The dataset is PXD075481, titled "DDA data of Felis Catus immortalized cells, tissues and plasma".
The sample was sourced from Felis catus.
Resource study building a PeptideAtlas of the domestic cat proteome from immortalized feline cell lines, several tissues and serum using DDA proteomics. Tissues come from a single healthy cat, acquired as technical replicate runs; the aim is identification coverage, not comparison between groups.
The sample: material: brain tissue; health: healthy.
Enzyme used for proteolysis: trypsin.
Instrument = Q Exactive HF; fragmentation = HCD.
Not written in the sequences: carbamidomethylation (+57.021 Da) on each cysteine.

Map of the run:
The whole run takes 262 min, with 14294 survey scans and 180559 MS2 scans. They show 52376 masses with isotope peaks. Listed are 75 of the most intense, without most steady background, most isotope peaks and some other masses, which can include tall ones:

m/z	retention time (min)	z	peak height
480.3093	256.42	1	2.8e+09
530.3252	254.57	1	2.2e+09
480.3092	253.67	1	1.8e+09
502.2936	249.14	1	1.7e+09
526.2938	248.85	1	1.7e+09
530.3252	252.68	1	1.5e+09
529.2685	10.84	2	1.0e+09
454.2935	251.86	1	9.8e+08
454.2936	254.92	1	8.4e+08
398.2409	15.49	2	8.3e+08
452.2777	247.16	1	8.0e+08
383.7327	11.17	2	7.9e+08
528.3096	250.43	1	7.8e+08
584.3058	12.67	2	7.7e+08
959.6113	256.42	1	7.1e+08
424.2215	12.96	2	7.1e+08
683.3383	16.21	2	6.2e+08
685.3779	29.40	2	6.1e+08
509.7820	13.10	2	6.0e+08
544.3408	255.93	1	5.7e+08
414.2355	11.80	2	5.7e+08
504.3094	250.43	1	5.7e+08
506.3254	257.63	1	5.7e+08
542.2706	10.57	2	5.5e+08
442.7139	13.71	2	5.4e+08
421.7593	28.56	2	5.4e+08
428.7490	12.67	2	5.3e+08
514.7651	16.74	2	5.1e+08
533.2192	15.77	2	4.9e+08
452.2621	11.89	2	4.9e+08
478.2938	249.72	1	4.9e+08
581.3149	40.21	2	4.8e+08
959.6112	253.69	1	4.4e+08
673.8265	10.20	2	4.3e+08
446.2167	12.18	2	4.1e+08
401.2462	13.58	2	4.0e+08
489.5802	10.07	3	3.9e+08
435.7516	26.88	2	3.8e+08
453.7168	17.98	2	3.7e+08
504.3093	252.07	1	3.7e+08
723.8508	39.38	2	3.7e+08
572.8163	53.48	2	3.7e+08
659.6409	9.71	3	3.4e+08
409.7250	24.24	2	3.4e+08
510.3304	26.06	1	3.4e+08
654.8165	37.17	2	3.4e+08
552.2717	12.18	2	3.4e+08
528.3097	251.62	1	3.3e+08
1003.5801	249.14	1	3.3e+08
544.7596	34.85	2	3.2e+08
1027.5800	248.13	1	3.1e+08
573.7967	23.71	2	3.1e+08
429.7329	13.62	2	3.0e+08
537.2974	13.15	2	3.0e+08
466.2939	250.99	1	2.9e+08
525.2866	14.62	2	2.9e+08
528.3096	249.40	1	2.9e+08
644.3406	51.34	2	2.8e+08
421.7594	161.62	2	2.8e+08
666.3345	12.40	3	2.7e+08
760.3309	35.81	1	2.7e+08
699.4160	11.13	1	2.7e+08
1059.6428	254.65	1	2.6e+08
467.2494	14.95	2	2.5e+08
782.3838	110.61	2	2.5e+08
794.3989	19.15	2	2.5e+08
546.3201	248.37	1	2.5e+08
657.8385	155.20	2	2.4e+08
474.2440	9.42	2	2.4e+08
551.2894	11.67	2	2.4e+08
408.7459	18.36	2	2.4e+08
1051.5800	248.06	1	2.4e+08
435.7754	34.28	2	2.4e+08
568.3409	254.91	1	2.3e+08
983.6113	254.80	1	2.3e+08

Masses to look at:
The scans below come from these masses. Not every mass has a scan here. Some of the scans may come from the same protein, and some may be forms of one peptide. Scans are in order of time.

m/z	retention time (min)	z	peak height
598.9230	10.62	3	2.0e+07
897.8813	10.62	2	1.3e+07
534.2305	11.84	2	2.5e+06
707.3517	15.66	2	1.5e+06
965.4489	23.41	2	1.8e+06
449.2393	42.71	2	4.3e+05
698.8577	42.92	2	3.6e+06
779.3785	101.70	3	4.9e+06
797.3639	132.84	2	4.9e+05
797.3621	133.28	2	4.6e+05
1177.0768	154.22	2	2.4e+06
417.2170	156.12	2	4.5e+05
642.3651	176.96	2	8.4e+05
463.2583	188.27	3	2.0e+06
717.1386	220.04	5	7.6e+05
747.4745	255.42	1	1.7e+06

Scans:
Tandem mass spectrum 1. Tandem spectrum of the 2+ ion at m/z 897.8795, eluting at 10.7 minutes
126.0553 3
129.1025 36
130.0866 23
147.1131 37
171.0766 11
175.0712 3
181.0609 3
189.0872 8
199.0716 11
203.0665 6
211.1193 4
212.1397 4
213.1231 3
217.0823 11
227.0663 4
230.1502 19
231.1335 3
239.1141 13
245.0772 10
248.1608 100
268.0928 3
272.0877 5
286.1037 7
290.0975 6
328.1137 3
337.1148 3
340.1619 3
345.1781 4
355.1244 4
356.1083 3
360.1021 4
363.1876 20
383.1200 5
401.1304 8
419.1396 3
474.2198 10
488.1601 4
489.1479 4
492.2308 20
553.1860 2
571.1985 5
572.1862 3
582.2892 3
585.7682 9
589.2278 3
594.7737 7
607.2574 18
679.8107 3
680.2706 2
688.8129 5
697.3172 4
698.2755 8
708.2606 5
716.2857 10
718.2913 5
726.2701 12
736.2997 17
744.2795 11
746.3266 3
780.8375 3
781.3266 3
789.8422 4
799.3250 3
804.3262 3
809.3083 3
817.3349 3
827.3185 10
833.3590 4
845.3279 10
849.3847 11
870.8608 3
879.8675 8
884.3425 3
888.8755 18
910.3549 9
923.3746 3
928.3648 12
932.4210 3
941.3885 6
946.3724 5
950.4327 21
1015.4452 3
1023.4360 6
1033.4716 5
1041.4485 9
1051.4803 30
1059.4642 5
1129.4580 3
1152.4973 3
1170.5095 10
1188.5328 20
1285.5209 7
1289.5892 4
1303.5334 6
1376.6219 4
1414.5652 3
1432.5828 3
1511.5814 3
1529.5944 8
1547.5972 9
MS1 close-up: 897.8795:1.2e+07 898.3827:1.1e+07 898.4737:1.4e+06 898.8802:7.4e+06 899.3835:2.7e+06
Candidates, best first:
1. ESSDSTHTTIEDEDTK (prob. 99%)
Peak assignments: 147.1131 [y1], 248.1608 [y2], 363.1876 [y3], 492.2308 [y4], 607.2574 [y5], 736.2997 [y6], 849.3847 [y7], 950.4327 [y8], 1051.4803 [y9], 1188.5328 [y10], 594.7737 [y10^2], 1289.5892 [y11], 1376.6219 [y12], 688.8129 [y12^2], 746.3266 [y13^2], 789.8422 [y14^2], 833.3590 [y15^2], 217.0823 [b2], 419.1396 [b4], 744.2795 [b7], 845.3279 [b8], 946.3724 [b9], 1059.4642 [b10], 1303.5334 [b12], 1432.5828 [b13], 1547.5972 [b14], 129.1025 [y1-H2O], 130.0866 [y1-NH3], 230.1502 [y2-H2O], 231.1335 [y2-NH3], 345.1781 [y3-H2O], 474.2198 [y4-H2O], 718.2913 [y6-H2O], 932.4210 [y8-H2O], 1033.4716 [y9-H2O], 585.7682 [y10-H2O^2], 679.8107 [y12-H2O^2], 780.8375 [y14-H2O^2], 781.3266 [y14-NH3^2], 199.0716 [b2-H2O], 286.1037 [b3-H2O], 401.1304 [b4-H2O], 488.1601 [b5-H2O], 726.2701 [b7-H2O], 827.3185 [b8-H2O], 928.3648 [b9-H2O], 1041.4485 [b10-H2O], 1285.5209 [b12-H2O], 1414.5652 [b13-H2O], 1529.5944 [b14-H2O], 189.0872 [a2], 716.2857 [a7], 817.3349 [a8], 888.8755 [parent-H2O^2], 175.0712 [internal-SS], 203.0665 [internal-SD], 211.1193 [internal-TH-CO], 227.0663 [internal-ED-H2O], 239.1141 [internal-TH], 245.0772 [internal-ED], 272.0877 [internal-SSD-H2O], 290.0975 [internal-SSD], 340.1619 [internal-THT], 360.1021 [internal-DED], 489.1479 [internal-EDED]

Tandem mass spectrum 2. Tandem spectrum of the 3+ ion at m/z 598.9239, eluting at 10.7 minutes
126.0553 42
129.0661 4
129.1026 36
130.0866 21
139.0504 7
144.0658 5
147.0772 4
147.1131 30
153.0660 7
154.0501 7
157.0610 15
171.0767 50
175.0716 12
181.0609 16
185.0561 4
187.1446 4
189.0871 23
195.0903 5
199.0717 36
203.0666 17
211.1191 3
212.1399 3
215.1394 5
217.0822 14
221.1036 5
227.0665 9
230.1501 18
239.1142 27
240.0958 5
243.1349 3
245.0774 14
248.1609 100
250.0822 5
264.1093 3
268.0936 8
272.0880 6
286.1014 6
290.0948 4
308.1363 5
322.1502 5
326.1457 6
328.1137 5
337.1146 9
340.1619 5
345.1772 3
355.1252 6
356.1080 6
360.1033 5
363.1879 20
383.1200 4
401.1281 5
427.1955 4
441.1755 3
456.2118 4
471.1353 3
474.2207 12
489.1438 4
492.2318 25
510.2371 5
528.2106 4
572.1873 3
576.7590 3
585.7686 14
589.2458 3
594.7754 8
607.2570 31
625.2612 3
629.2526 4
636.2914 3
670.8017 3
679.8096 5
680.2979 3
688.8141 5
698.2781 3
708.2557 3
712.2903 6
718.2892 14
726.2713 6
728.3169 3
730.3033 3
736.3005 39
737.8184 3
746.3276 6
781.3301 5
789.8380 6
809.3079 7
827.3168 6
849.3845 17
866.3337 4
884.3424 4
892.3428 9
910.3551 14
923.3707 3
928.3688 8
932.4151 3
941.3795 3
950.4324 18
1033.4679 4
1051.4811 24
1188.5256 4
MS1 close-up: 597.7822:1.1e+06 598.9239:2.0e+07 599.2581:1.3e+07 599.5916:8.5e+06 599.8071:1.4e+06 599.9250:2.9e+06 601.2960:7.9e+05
Same neutral mass as scan 1, in a different charge state and at about the same time. The peaks in common include that scan's y6, y7, y8, y9, y10^2, y12^2, y13^2 and y14^2.
Candidates, best first:
1. ESSDSTHTTIEDEDTK (prob. 99%)
Peak assignments: 147.1131 [y1], 248.1609 [y2], 363.1879 [y3], 492.2318 [y4], 607.2570 [y5], 736.3005 [y6], 849.3845 [y7], 950.4324 [y8], 1051.4811 [y9], 594.7754 [y10^2], 688.8141 [y12^2], 746.3276 [y13^2], 789.8380 [y14^2], 217.0822 [b2], 129.1026 [y1-H2O], 130.0866 [y1-NH3], 230.1501 [y2-H2O], 345.1772 [y3-H2O], 474.2207 [y4-H2O], 589.2458 [y5-H2O], 718.2892 [y6-H2O], 932.4151 [y8-H2O], 1033.4679 [y9-H2O], 585.7686 [y10-H2O^2], 636.2914 [y11-H2O^2], 679.8096 [y12-H2O^2], 680.2979 [y12-NH3^2], 737.8184 [y13-NH3^2], 781.3301 [y14-NH3^2], 199.0717 [b2-H2O], 286.1014 [b3-H2O], 401.1281 [b4-H2O], 726.2713 [b7-H2O], 827.3168 [b8-H2O], 928.3688 [b9-H2O], 189.0871 [a2], 147.0772 [internal-SS-CO], 157.0610 [internal-SS-H2O], 175.0716 [internal-SS], 185.0561 [internal-SD-H2O], 187.1446 [internal-TI-CO], 203.0666 [internal-SD], 211.1191 [internal-TH-CO], 215.1394 [internal-TI], 221.1036 [internal-TH-H2O], 227.0665 [internal-ED-H2O], 239.1142 [internal-TH], 243.1349 [internal-IE], 245.0774 [internal-ED], 308.1363 [internal-STH-H2O], 322.1502 [internal-THT-H2O], 326.1457 [internal-STH], 340.1619 [internal-THT], 360.1033 [internal-DED], 427.1955 [internal-STHT], 441.1755 [internal-DSTH], 489.1438 [internal-EDED]

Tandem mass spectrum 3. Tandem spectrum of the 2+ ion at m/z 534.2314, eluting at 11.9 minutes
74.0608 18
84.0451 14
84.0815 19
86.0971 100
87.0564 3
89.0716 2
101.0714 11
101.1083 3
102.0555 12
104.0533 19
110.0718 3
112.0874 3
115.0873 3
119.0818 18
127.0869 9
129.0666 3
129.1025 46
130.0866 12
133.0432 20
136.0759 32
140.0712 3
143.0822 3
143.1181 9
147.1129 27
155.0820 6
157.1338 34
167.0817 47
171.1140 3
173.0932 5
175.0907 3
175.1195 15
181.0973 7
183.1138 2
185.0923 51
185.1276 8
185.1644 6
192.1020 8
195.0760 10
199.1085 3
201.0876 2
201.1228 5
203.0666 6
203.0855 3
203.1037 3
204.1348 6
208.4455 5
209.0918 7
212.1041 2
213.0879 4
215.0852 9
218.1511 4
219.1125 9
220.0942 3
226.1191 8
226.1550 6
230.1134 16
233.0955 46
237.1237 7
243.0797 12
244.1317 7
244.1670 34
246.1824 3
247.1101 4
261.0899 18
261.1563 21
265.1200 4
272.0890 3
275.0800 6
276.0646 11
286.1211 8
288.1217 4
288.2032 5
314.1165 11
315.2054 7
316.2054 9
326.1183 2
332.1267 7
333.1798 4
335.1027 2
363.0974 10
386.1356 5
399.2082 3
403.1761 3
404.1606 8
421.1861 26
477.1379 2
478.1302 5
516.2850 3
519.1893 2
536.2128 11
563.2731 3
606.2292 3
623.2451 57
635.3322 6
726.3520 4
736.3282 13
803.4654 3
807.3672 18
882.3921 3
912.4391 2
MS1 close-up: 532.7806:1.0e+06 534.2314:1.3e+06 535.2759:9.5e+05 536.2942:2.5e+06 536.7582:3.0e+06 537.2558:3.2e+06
Candidates, best first:
1. EMAISDCNK (prob. 99%)
Peak assignments: 147.1129 [y1], 261.1563 [y2], 421.1861 [y3], 536.2128 [y4], 623.2451 [y5], 736.3282 [y6], 807.3672 [y7], 261.0899 [b2], 332.1267 [b3], 129.1025 [y1-H2O], 130.0866 [y1-NH3], 244.1317 [y2-NH3], 403.1761 [y3-H2O], 404.1606 [y3-NH3], 519.1893 [y4-NH3], 243.0797 [b2-H2O], 314.1165 [b3-H2O], 102.0555 [a1], 233.0955 [a2], 363.0974 [internal-SDC], 477.1379 [internal-SDCN], 84.0451 [immonium E-H2O], 84.0815 [immonium K-NH3], 86.0971 [immonium L/I], 87.0564 [immonium N], 101.1083 [immonium K], 104.0533 [immonium M], 133.0432 [immonium C(cam)]

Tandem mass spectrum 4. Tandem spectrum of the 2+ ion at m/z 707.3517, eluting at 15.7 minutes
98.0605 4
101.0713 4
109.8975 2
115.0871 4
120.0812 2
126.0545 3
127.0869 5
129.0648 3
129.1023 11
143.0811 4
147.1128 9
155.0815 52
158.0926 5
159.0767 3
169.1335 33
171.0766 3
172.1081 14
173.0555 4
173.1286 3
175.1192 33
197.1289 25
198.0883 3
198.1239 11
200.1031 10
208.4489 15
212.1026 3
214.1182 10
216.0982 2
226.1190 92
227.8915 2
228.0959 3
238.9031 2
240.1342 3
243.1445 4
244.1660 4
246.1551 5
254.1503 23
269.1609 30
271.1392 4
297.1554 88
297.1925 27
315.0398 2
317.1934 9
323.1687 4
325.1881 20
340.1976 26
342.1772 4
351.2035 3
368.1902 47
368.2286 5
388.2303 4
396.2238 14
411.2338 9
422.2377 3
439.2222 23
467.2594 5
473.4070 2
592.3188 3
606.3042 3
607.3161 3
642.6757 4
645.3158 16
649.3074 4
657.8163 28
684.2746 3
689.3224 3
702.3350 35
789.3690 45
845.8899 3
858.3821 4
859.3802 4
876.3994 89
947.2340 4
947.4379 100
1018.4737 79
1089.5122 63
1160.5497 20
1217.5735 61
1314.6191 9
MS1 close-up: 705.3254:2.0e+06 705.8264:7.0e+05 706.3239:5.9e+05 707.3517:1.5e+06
Candidates, best first:
1. VPGAAAASSGPCAAAR (prob. 99%)
Peak assignments: 175.1192 [y1], 246.1551 [y2], 317.1934 [y3], 388.2303 [y4], 645.3158 [y6], 702.3350 [y7], 789.3690 [y8], 876.3994 [y9], 947.4379 [y10], 1018.4737 [y11], 1089.5122 [y12], 1160.5497 [y13], 1217.5735 [y14], 1314.6191 [y15], 657.8163 [y15^2], 197.1289 [b2], 254.1503 [b3], 325.1881 [b4], 396.2238 [b5], 467.2594 [b6], 158.0926 [y1-NH3], 858.3821 [y9-H2O], 859.3802 [y9-NH3], 649.3074 [y15-NH3^2], 607.3161 [b8-H2O], 169.1335 [a2], 297.1925 [a4], 368.2286 [a5], 101.0713 [internal-GA-CO], 115.0871 [internal-AA-CO], 127.0869 [internal-PG-CO], 129.0648 [internal-GA], 143.0811 [internal-AA], 155.0815 [internal-PG], 159.0767 [internal-AS], 200.1031 [internal-GAA], 214.1182 [internal-AAA], 226.1190 [internal-PGA], 271.1392 [internal-GAAA], 297.1554 [internal-PGAA], 368.1902 [internal-PGAAA]

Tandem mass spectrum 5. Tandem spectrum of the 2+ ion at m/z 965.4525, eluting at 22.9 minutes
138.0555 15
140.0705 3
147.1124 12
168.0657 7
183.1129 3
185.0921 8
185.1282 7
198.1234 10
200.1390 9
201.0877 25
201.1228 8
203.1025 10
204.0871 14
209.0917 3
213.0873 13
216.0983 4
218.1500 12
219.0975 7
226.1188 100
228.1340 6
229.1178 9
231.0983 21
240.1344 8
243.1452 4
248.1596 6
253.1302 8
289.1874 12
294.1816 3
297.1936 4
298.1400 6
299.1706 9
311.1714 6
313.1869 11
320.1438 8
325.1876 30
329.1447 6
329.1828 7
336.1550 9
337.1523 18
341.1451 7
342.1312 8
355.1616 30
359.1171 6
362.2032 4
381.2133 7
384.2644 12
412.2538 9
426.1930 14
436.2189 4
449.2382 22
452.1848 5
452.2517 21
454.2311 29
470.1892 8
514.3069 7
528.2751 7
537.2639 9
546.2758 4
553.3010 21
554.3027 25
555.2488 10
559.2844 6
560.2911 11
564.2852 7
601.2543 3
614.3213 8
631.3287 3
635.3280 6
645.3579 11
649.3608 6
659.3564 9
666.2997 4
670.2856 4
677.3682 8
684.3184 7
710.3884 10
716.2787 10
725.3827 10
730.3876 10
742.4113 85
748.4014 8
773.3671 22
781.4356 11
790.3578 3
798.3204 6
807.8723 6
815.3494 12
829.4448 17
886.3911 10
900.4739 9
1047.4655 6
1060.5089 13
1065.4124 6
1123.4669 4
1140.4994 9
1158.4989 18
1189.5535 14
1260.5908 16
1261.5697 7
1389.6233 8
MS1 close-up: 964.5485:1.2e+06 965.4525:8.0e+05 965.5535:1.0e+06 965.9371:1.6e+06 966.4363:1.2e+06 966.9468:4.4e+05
Candidates, best first:
1. VTDPQEAECASPPVSNTK (prob. 99%)
Peak assignments: 147.1124 [y1], 248.1596 [y2], 362.2032 [y3], 449.2382 [y4], 645.3579 [y6], 742.4113 [y7], 829.4448 [y8], 900.4739 [y9], 1060.5089 [y10], 1189.5535 [y11], 1260.5908 [y12], 1389.6233 [y13], 807.8723 [y15^2], 201.1228 [b2], 725.3827 [y7-NH3], 183.1129 [b2-H2O], 298.1400 [b3-H2O], 294.1816 [internal-PPV], 329.1447 [internal-QEA], 337.1523 [internal-PQE-H2O], 341.1451 [internal-DPQ], 355.1616 [internal-PQE], 381.2133 [internal-SPPV], 470.1892 [internal-DPQE]
Another precursor seems to contribute: DDQKNDVAGSQPQVETEA, charge 2, m/z 965.94; its peaks: 219.0975 [y2], 320.1438 [y3], 359.1171 [b3], 601.2543 [b5], 773.3671 [y7], 815.3494 [b7], 886.3911 [b8], 1158.4989 [b11]

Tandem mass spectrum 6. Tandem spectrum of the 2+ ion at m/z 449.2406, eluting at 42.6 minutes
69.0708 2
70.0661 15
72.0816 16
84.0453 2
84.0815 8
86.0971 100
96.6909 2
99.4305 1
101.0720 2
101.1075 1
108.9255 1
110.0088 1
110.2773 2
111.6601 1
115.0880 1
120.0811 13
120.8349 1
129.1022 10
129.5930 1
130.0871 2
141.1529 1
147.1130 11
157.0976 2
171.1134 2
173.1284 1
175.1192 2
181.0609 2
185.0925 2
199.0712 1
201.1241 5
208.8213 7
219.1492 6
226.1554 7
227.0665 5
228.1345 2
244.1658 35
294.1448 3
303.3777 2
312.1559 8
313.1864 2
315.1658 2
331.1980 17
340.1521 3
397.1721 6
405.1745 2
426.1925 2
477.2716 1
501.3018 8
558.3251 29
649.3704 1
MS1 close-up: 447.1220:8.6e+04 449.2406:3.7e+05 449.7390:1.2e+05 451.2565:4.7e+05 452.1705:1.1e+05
Candidates, best first:
1. [Gln->pyro-Glu]-QDIGGLSPK (prob. 99%)
Peak assignments: 147.1130 [y1], 244.1658 [y2], 331.1980 [y3], 501.3018 [y5], 558.3251 [y6], 227.0665 [b2], 340.1521 [b3], 397.1721 [b4], 129.1022 [y1-H2O], 130.0871 [y1-NH3], 226.1554 [y2-H2O], 313.1864 [y3-H2O], 84.0453 [a1], 199.0712 [a2], 312.1559 [a3], 157.0976 [internal-SP-CO], 171.1134 [internal-IG], 173.1284 [internal-LS-CO], 185.0925 [internal-SP], 201.1241 [internal-LS], 228.1345 [internal-IGG], 315.1658 [internal-GGLS], 70.0661 [immonium P], 84.0815 [immonium K-NH3], 86.0971 [immonium L/I], 101.0720 [immonium Q], 101.1075 [immonium K]

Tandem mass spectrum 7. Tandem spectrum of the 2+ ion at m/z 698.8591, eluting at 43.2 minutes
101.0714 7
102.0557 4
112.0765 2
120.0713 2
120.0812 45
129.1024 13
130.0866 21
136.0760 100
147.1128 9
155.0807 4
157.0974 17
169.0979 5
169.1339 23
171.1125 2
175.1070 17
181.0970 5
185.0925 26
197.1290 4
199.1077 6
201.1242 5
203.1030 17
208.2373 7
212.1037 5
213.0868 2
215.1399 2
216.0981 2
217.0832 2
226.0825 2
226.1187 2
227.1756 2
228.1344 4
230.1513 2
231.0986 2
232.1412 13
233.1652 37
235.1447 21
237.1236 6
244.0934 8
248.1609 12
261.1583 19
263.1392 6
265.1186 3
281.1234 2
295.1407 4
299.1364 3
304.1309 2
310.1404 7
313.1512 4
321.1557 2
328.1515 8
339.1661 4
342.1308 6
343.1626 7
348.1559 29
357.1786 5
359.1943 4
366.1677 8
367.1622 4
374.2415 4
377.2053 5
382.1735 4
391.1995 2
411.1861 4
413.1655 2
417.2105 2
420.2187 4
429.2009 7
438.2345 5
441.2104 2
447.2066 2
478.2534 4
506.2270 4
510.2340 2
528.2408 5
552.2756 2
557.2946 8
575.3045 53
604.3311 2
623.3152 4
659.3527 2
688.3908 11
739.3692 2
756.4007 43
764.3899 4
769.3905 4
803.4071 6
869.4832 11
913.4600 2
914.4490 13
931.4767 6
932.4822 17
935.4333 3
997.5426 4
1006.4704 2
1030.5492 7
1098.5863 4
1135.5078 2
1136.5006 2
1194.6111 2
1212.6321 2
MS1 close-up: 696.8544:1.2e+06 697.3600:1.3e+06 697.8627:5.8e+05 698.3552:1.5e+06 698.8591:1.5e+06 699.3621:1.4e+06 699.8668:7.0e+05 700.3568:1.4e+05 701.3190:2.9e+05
Candidates, best first:
1. TTYVQDIPTETK with an M+1 precursor (prob. 99%)
Peak assignments: 147.1128 [y1], 248.1609 [y2], 377.2053 [y3], 478.2534 [y4], 575.3045 [y5], 688.3908 [y6], 803.4071 [y7], 931.4767 [y8], 1030.5492 [y9], 203.1030 [b2], 366.1677 [b3], 129.1024 [y1-H2O], 130.0866 [y1-NH3], 230.1513 [y2-H2O], 359.1943 [y3-H2O], 557.2946 [y5-H2O], 913.4600 [y8-H2O], 914.4490 [y8-NH3], 185.0925 [b2-H2O], 348.1559 [b3-H2O], 175.1070 [a2], 171.1125 [internal-PT-CO], 181.0970 [internal-PT-H2O], 199.1077 [internal-PT], 213.0868 [internal-TE-H2O], 216.0981 [internal-QD-CO], 228.1344 [internal-VQ], 231.0986 [internal-TE], 235.1447 [internal-YV-CO], 237.1236 [internal-TY-CO], 244.0934 [internal-QD], 263.1392 [internal-YV], 265.1186 [internal-TY], 310.1404 [internal-PTE-H2O], 328.1515 [internal-PTE], 343.1626 [internal-VQD], 357.1786 [internal-QDI], 391.1995 [internal-YVQ], 429.2009 [internal-PTET], 506.2270 [internal-YVQD], 101.0714 [immonium Q], 102.0557 [immonium E], 136.0760 [immonium Y], 932.4822 [y8 isotope]

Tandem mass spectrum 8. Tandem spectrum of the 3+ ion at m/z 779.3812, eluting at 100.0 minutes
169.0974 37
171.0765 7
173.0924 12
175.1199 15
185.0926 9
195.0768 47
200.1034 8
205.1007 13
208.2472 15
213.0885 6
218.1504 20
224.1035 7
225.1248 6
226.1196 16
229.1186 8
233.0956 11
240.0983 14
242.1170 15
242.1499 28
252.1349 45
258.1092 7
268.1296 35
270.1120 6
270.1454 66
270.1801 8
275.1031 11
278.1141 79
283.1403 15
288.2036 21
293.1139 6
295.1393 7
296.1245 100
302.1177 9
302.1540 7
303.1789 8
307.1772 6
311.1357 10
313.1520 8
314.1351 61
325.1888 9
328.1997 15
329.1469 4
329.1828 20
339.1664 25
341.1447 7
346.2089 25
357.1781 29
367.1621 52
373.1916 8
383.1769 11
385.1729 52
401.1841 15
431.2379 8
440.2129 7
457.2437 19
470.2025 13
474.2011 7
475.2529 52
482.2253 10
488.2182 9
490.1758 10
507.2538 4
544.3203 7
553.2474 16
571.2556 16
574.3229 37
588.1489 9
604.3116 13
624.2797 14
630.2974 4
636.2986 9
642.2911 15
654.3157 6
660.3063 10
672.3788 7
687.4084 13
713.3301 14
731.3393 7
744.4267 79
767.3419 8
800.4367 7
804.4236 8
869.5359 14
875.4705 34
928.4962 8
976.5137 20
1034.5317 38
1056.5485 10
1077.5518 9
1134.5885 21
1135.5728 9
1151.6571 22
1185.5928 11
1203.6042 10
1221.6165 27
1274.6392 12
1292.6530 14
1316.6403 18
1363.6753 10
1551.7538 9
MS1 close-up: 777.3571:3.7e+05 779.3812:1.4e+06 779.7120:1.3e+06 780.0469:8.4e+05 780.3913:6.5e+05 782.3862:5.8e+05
Candidates, best first:
1. [Gln->pyro-Glu]-QTTAPATMSTAASGTTMGLVEQAK (prob. 99%)
Peak assignments: 218.1504 [y2], 346.2089 [y3], 475.2529 [y4], 574.3229 [y5], 687.4084 [y6], 744.4267 [y7], 875.4705 [y8], 976.5137 [y9], 1077.5518 [y10], 1134.5885 [y11], 1221.6165 [y12], 1292.6530 [y13], 213.0885 [b2], 314.1351 [b3], 385.1729 [b4], 482.2253 [b5], 654.3157 [b7], 328.1997 [y3-H2O], 329.1828 [y3-NH3], 457.2437 [y4-H2O], 1203.6042 [y12-H2O], 1274.6392 [y13-H2O], 195.0768 [b2-H2O], 296.1245 [b3-H2O], 367.1621 [b4-H2O], 636.2986 [b7-H2O], 767.3419 [b8-H2O], 185.0926 [a2], 357.1781 [a4], 169.0974 [internal-AP], 173.0924 [internal-TA], 200.1034 [internal-QA], 205.1007 [internal-TM-CO], 229.1186 [internal-VE], 233.0956 [internal-TM], 240.0983 [internal-EQ-H2O], 252.1349 [internal-TAP-H2O], 258.1092 [internal-EQ], 270.1454 [internal-TAP], 270.1801 [internal-GLV], 302.1540 [internal-MGL], 311.1357 [internal-EQA-H2O], 329.1469 [internal-EQA], 401.1841 [internal-PATM], 488.2182 [internal-PATMS]

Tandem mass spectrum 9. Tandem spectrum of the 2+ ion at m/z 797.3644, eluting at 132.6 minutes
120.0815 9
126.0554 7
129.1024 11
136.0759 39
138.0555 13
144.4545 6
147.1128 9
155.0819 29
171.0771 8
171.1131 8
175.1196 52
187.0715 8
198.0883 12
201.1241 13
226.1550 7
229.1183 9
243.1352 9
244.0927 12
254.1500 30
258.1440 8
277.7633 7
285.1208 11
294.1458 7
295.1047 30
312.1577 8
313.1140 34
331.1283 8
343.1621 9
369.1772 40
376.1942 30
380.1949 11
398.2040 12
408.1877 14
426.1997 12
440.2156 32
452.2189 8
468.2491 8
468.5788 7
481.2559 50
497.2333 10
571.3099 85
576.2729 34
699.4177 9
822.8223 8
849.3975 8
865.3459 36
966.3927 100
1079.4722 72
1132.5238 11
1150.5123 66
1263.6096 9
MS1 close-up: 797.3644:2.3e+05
Candidates, best first:
1. EGGSLALTCEAESNR (prob. 99%)
Peak assignments: 175.1196 [y1], 376.1942 [y3], 576.2729 [y5], 865.3459 [y7], 966.3927 [y8], 1079.4722 [y9], 1150.5123 [y10], 1263.6096 [y11], 187.0715 [b2], 244.0927 [b3], 331.1283 [b4], 313.1140 [b4-H2O], 426.1997 [b5-H2O], 497.2333 [b6-H2O], 201.1241 [internal-SL], 258.1440 [internal-GSL]

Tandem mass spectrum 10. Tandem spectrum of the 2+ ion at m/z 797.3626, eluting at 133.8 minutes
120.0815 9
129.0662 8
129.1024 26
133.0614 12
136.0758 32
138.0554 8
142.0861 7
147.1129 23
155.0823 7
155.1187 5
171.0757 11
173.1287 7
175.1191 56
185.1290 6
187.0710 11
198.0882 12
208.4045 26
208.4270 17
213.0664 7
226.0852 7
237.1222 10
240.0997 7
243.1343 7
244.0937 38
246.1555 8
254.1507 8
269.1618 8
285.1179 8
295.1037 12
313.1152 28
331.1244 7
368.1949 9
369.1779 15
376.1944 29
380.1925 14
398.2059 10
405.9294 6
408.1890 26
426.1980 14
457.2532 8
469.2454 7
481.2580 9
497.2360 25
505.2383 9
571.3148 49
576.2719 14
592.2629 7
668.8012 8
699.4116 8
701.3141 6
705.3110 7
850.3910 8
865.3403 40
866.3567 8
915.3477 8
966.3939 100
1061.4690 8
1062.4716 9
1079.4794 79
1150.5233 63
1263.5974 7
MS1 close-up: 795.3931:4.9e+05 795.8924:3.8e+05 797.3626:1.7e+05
The same precursor as scan 9. Shared peaks include scan 9's y1, y3, y5, y7, y8, y9, y10 and y11.
Candidates, best first:
1. EGGSLALTCEAESNR (prob. 99%)
Peak assignments: 175.1191 [y1], 376.1944 [y3], 505.2383 [y4], 576.2719 [y5], 705.3110 [y6], 865.3403 [y7], 966.3939 [y8], 1079.4794 [y9], 1150.5233 [y10], 1263.5974 [y11], 187.0710 [b2], 244.0937 [b3], 331.1244 [b4], 1061.4690 [y9-H2O], 226.0852 [b3-H2O], 313.1152 [b4-H2O], 426.1980 [b5-H2O], 497.2360 [b6-H2O], 185.1290 [internal-LA], 1062.4716 [y9-H2O isotope]

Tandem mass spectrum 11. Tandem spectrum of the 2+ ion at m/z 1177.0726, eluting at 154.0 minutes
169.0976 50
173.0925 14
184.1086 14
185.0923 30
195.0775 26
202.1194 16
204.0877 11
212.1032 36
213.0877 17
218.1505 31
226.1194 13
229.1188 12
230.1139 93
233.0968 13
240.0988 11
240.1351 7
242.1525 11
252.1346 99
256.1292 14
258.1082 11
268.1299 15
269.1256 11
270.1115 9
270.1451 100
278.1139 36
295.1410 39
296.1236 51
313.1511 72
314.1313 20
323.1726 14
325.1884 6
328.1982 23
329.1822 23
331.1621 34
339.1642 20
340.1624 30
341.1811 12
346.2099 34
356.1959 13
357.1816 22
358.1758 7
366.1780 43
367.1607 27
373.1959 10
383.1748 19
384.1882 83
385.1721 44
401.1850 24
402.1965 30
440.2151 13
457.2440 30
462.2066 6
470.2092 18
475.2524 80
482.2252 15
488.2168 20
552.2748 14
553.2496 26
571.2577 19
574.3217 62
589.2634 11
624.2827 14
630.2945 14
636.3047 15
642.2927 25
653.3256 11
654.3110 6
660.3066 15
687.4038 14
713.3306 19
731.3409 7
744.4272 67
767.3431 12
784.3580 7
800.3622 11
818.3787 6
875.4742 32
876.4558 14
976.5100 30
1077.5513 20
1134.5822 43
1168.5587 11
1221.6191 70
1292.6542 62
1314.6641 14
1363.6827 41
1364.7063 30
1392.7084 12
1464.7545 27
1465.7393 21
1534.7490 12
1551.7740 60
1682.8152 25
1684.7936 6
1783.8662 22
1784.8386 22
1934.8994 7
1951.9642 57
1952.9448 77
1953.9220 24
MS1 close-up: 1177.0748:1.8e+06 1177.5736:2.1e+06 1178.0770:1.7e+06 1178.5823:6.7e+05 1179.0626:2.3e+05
Against scan 8, the neutral mass is about 17.01 Da heavier. Recurring here: scan 8's y5, y6, y7, y8, y9, y11, y12 and y13.
Candidates, best first:
1. QTTAPATMSTAASGTTMGLVEQAK (prob. 99%)
Peak assignments: 218.1505 [y2], 346.2099 [y3], 475.2524 [y4], 574.3217 [y5], 687.4038 [y6], 744.4272 [y7], 875.4742 [y8], 976.5100 [y9], 1134.5822 [y11], 1221.6191 [y12], 1292.6542 [y13], 1363.6827 [y14], 1551.7740 [y16], 1682.8152 [y17], 1783.8662 [y18], 1951.9642 [y20], 230.1139 [b2], 331.1621 [b3], 402.1965 [b4], 328.1982 [y3-H2O], 329.1822 [y3-NH3], 457.2440 [y4-H2O], 1534.7490 [y16-NH3], 212.1032 [b2-H2O], 213.0877 [b2-NH3], 313.1511 [b3-H2O], 384.1882 [b4-H2O], 385.1721 [b4-NH3], 482.2252 [b5-NH3], 552.2748 [b6-H2O], 653.3256 [b7-H2O], 654.3110 [b7-NH3], 202.1194 [a2], 1168.5587 [parent-NH3^2], 169.0976 [internal-AP], 173.0925 [internal-TA], 229.1188 [internal-VE], 233.0968 [internal-TM], 240.0988 [internal-EQ-H2O], 240.1351 [internal-APA], 252.1346 [internal-TAP-H2O], 258.1082 [internal-EQ], 270.1451 [internal-TAP], 341.1811 [internal-TAPA], 401.1850 [internal-PATM], 488.2168 [internal-PATMS], 589.2634 [internal-PATMST]

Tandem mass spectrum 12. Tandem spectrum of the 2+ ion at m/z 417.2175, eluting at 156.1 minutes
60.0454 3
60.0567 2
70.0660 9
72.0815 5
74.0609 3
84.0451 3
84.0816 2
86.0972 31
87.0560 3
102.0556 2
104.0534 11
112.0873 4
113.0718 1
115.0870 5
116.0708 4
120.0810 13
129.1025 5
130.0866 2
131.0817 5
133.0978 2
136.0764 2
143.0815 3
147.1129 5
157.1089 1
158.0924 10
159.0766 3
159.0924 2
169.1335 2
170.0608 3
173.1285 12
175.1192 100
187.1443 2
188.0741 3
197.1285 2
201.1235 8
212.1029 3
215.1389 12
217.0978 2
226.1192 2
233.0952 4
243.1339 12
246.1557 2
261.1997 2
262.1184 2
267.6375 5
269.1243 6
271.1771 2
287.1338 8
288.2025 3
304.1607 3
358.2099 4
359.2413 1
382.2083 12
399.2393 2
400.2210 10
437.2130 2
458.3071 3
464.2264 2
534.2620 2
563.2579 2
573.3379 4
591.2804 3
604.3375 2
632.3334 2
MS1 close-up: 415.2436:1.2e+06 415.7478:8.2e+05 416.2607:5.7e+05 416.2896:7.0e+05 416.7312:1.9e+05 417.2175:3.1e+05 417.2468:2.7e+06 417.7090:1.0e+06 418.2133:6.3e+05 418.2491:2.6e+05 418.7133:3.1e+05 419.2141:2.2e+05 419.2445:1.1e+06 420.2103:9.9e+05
Candidates, best first:
1. MEDVIAR (prob. 99%)
Peak assignments: 175.1192 [y1], 246.1557 [y2], 359.2413 [y3], 458.3071 [y4], 573.3379 [y5], 157.1089 [y1-H2O], 158.0924 [y1-NH3], 233.0952 [a2], 72.0815 [immonium V], 84.0451 [immonium E-H2O], 86.0972 [immonium L/I], 102.0556 [immonium E], 104.0534 [immonium M], 112.0873 [immonium R-NH3]

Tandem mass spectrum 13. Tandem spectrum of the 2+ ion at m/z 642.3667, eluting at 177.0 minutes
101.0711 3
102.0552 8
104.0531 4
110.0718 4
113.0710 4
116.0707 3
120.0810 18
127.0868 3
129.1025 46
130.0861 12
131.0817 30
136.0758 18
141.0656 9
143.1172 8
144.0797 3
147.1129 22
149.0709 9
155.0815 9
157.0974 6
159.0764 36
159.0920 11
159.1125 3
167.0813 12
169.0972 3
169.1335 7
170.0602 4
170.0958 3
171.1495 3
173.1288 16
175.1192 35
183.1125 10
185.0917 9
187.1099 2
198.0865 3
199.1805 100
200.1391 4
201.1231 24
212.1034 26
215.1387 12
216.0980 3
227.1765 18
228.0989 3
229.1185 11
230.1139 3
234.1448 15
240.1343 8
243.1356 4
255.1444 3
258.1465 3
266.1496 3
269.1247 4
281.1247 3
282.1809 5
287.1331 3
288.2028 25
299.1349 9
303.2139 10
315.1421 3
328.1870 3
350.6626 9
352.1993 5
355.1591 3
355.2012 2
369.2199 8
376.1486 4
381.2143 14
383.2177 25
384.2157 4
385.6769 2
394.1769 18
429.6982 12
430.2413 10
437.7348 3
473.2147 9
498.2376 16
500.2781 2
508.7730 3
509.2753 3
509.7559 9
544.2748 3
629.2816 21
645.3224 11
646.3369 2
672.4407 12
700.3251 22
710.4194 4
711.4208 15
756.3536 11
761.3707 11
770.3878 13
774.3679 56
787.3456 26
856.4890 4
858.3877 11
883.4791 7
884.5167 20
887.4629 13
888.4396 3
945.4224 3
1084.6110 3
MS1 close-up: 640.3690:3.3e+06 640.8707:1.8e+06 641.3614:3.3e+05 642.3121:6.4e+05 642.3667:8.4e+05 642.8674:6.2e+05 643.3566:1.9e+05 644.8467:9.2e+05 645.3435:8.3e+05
Candidates, best first: unassigned

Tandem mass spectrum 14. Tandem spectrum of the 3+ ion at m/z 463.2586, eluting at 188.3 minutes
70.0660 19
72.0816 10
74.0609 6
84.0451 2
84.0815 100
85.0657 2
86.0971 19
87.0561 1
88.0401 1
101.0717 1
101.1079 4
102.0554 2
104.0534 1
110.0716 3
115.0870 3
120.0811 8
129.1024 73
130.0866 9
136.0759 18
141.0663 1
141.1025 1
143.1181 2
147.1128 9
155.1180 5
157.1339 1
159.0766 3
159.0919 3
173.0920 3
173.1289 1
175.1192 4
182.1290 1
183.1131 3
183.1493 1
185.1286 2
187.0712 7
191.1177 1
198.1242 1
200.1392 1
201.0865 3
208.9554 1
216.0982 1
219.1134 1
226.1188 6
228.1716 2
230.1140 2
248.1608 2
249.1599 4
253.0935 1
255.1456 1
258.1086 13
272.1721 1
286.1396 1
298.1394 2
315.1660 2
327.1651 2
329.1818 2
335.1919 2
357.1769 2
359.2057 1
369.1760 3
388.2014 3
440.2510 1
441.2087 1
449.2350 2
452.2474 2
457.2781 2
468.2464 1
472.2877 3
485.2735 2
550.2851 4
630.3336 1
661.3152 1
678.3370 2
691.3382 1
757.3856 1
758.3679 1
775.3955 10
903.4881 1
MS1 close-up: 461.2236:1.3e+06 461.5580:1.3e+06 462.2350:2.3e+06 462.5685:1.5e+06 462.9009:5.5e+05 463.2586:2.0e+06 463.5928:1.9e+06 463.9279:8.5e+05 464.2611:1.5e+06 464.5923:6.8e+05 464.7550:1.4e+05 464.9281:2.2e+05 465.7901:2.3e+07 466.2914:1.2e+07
Candidates, best first:
1. KADAVKPQTNSTK (prob. 99%)
Peak assignments: 147.1128 [y1], 74.0609 [y1^2], 248.1608 [y2], 335.1919 [y3], 449.2350 [y4], 550.2851 [y5], 678.3370 [y6], 775.3955 [y7], 388.2014 [y7^2], 903.4881 [y8], 452.2474 [y8^2], 630.3336 [y12^2], 200.1392 [b2], 315.1660 [b3], 485.2735 [b5], 129.1024 [y1-H2O], 130.0866 [y1-NH3], 159.0919 [y3-H2O^2], 661.3152 [y6-NH3], 757.3856 [y7-H2O], 758.3679 [y7-NH3], 182.1290 [b2-H2O], 183.1131 [b2-NH3], 298.1394 [b3-NH3], 369.1760 [b4-NH3], 468.2464 [b5-NH3], 101.1079 [a1], 457.2781 [a5], 258.1086 [internal-ADA], 286.1396 [internal-DAV], 327.1651 [internal-PQT], 357.1769 [internal-ADAV], 441.2087 [internal-PQTN], 70.0660 [immonium P], 72.0816 [immonium V], 84.0451 [immonium Q-NH3], 84.0815 [immonium K-NH3], 87.0561 [immonium N], 88.0401 [immonium D], 101.0717 [immonium Q]

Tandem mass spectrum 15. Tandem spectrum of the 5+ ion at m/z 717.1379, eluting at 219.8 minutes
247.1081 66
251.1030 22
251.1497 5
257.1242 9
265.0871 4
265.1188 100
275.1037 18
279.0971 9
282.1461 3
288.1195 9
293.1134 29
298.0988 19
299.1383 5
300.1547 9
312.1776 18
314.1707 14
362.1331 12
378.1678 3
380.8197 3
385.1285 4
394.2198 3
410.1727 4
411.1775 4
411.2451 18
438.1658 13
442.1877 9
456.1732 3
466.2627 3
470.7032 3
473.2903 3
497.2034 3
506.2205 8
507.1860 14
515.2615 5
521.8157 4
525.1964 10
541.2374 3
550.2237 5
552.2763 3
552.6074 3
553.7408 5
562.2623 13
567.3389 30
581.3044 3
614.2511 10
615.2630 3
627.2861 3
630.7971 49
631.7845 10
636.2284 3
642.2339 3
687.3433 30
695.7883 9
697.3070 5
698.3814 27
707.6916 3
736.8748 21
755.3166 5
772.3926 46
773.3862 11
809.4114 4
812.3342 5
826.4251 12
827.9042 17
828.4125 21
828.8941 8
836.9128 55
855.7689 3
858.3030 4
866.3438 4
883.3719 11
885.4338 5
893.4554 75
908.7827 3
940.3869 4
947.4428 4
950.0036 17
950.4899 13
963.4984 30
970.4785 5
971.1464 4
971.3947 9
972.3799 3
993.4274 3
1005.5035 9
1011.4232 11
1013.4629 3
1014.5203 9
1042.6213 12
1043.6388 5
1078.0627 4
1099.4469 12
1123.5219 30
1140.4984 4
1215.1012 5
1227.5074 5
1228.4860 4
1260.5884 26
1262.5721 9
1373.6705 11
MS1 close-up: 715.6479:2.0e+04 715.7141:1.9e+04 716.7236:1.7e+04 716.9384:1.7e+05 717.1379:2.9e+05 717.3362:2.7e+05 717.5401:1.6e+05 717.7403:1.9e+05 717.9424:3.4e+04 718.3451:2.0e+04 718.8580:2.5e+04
Candidates, best first:
1. EYYSEADASHCIQQ[Deamidated]ILEAVLHCHQMGVVHR (prob. 55%)
2. EYYSEADASHCIQQILEAVLHCHQMGVVHR with an M+1 precursor (prob. 35%)
The 1 Da shift has two readings: isotope or deamidation.
Peak assignments (top candidate): 312.1776 [y2], 411.2451 [y3], 567.3389 [y5], 698.3814 [y6], 826.4251 [y7], 963.4984 [y8], 1123.5219 [y9], 562.2623 [y9^2], 1260.5884 [y10], 630.7971 [y10^2], 1373.6705 [y11], 687.3433 [y11^2], 736.8748 [y12^2], 772.3926 [y13^2], 515.2615 [y13^3], 836.9128 [y14^2], 893.4554 [y15^2], 950.0036 [y16^2], 1014.5203 [y17^2], 1215.1012 [y20^2], 908.7827 [y23^3], 293.1134 [b2], 456.1732 [b3], 858.3030 [b7], 394.2198 [y3-NH3], 809.4114 [y7-NH3], 827.9042 [y14-H2O^2], 828.4125 [y14-NH3^2], 1005.5035 [y17-H2O^2], 275.1037 [b2-H2O], 438.1658 [b3-H2O], 525.1964 [b4-H2O], 1011.4232 [b17-NH3^2], 265.1188 [a2], 251.1030 [internal-YS], 251.1497 [internal-LH], 282.1461 [internal-EAV-H2O], 288.1195 [internal-SEA], 298.0988 [internal-HC], 300.1547 [internal-EAV], 314.1707 [internal-LEA], 385.1285 [internal-SHC]

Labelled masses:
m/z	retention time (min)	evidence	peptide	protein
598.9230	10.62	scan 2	ESSDSTHTTIEDEDTK	CAMK2B
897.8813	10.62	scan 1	ESSDSTHTTIEDEDTK	CAMK2B
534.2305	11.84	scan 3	EMAISDCNK	TTC1
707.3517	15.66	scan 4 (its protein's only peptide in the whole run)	VPGAAAASSGPCAAAR	PREX1 (rests on one peptide)
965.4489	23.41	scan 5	VTDPQEAECASPPVSNTK	TTC1
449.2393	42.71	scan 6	[Gln->pyro-Glu]-QDIGGLSPK	GABRA3
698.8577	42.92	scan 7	TTYVQDIPTETK with an M+1 precursor	GABRA3
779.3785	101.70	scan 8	[Gln->pyro-Glu]-QTTAPATMSTAASGTTMGLVEQAK	CAMK2B
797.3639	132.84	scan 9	EGGSLALTCEAESNR	MCAM
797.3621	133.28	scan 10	EGGSLALTCEAESNR	MCAM
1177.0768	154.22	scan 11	QTTAPATMSTAASGTTMGLVEQAK	CAMK2B
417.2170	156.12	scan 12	MEDVIAR	RGS7
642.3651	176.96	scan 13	unlabelled	-
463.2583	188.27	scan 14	KADAVKPQTNSTK	CAMK2B
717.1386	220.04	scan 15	EYYSEADASHCIQQ[Deamidated]ILEAVLHCHQMGVVHR (uncertain)	CAMK2B
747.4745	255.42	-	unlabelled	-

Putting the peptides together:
- Scans 1, 2, 8, 11, 14 and 15: 4 peptides of calcium/calmodulin-dependent protein kinase (CAMK2B, A0ABI7XGT9). These scans cover residues 245-274, 458-481, 487-499 and 532-547 of its 681 residues.
- Scans 3 and 5: 2 peptides of Tetratricopeptide repeat domain 1 (TTC1, A0ABI7WUL7). These scans cover residues 20-37 and 173-181 of its 304 residues.
- Scans 6 and 7: 2 peptides of Gamma-aminobutyric acid type A receptor subunit alpha3 (GABRA3, A0ABI7VUF0). These scans cover residues 43-51 and 436-447 of its 492 residues.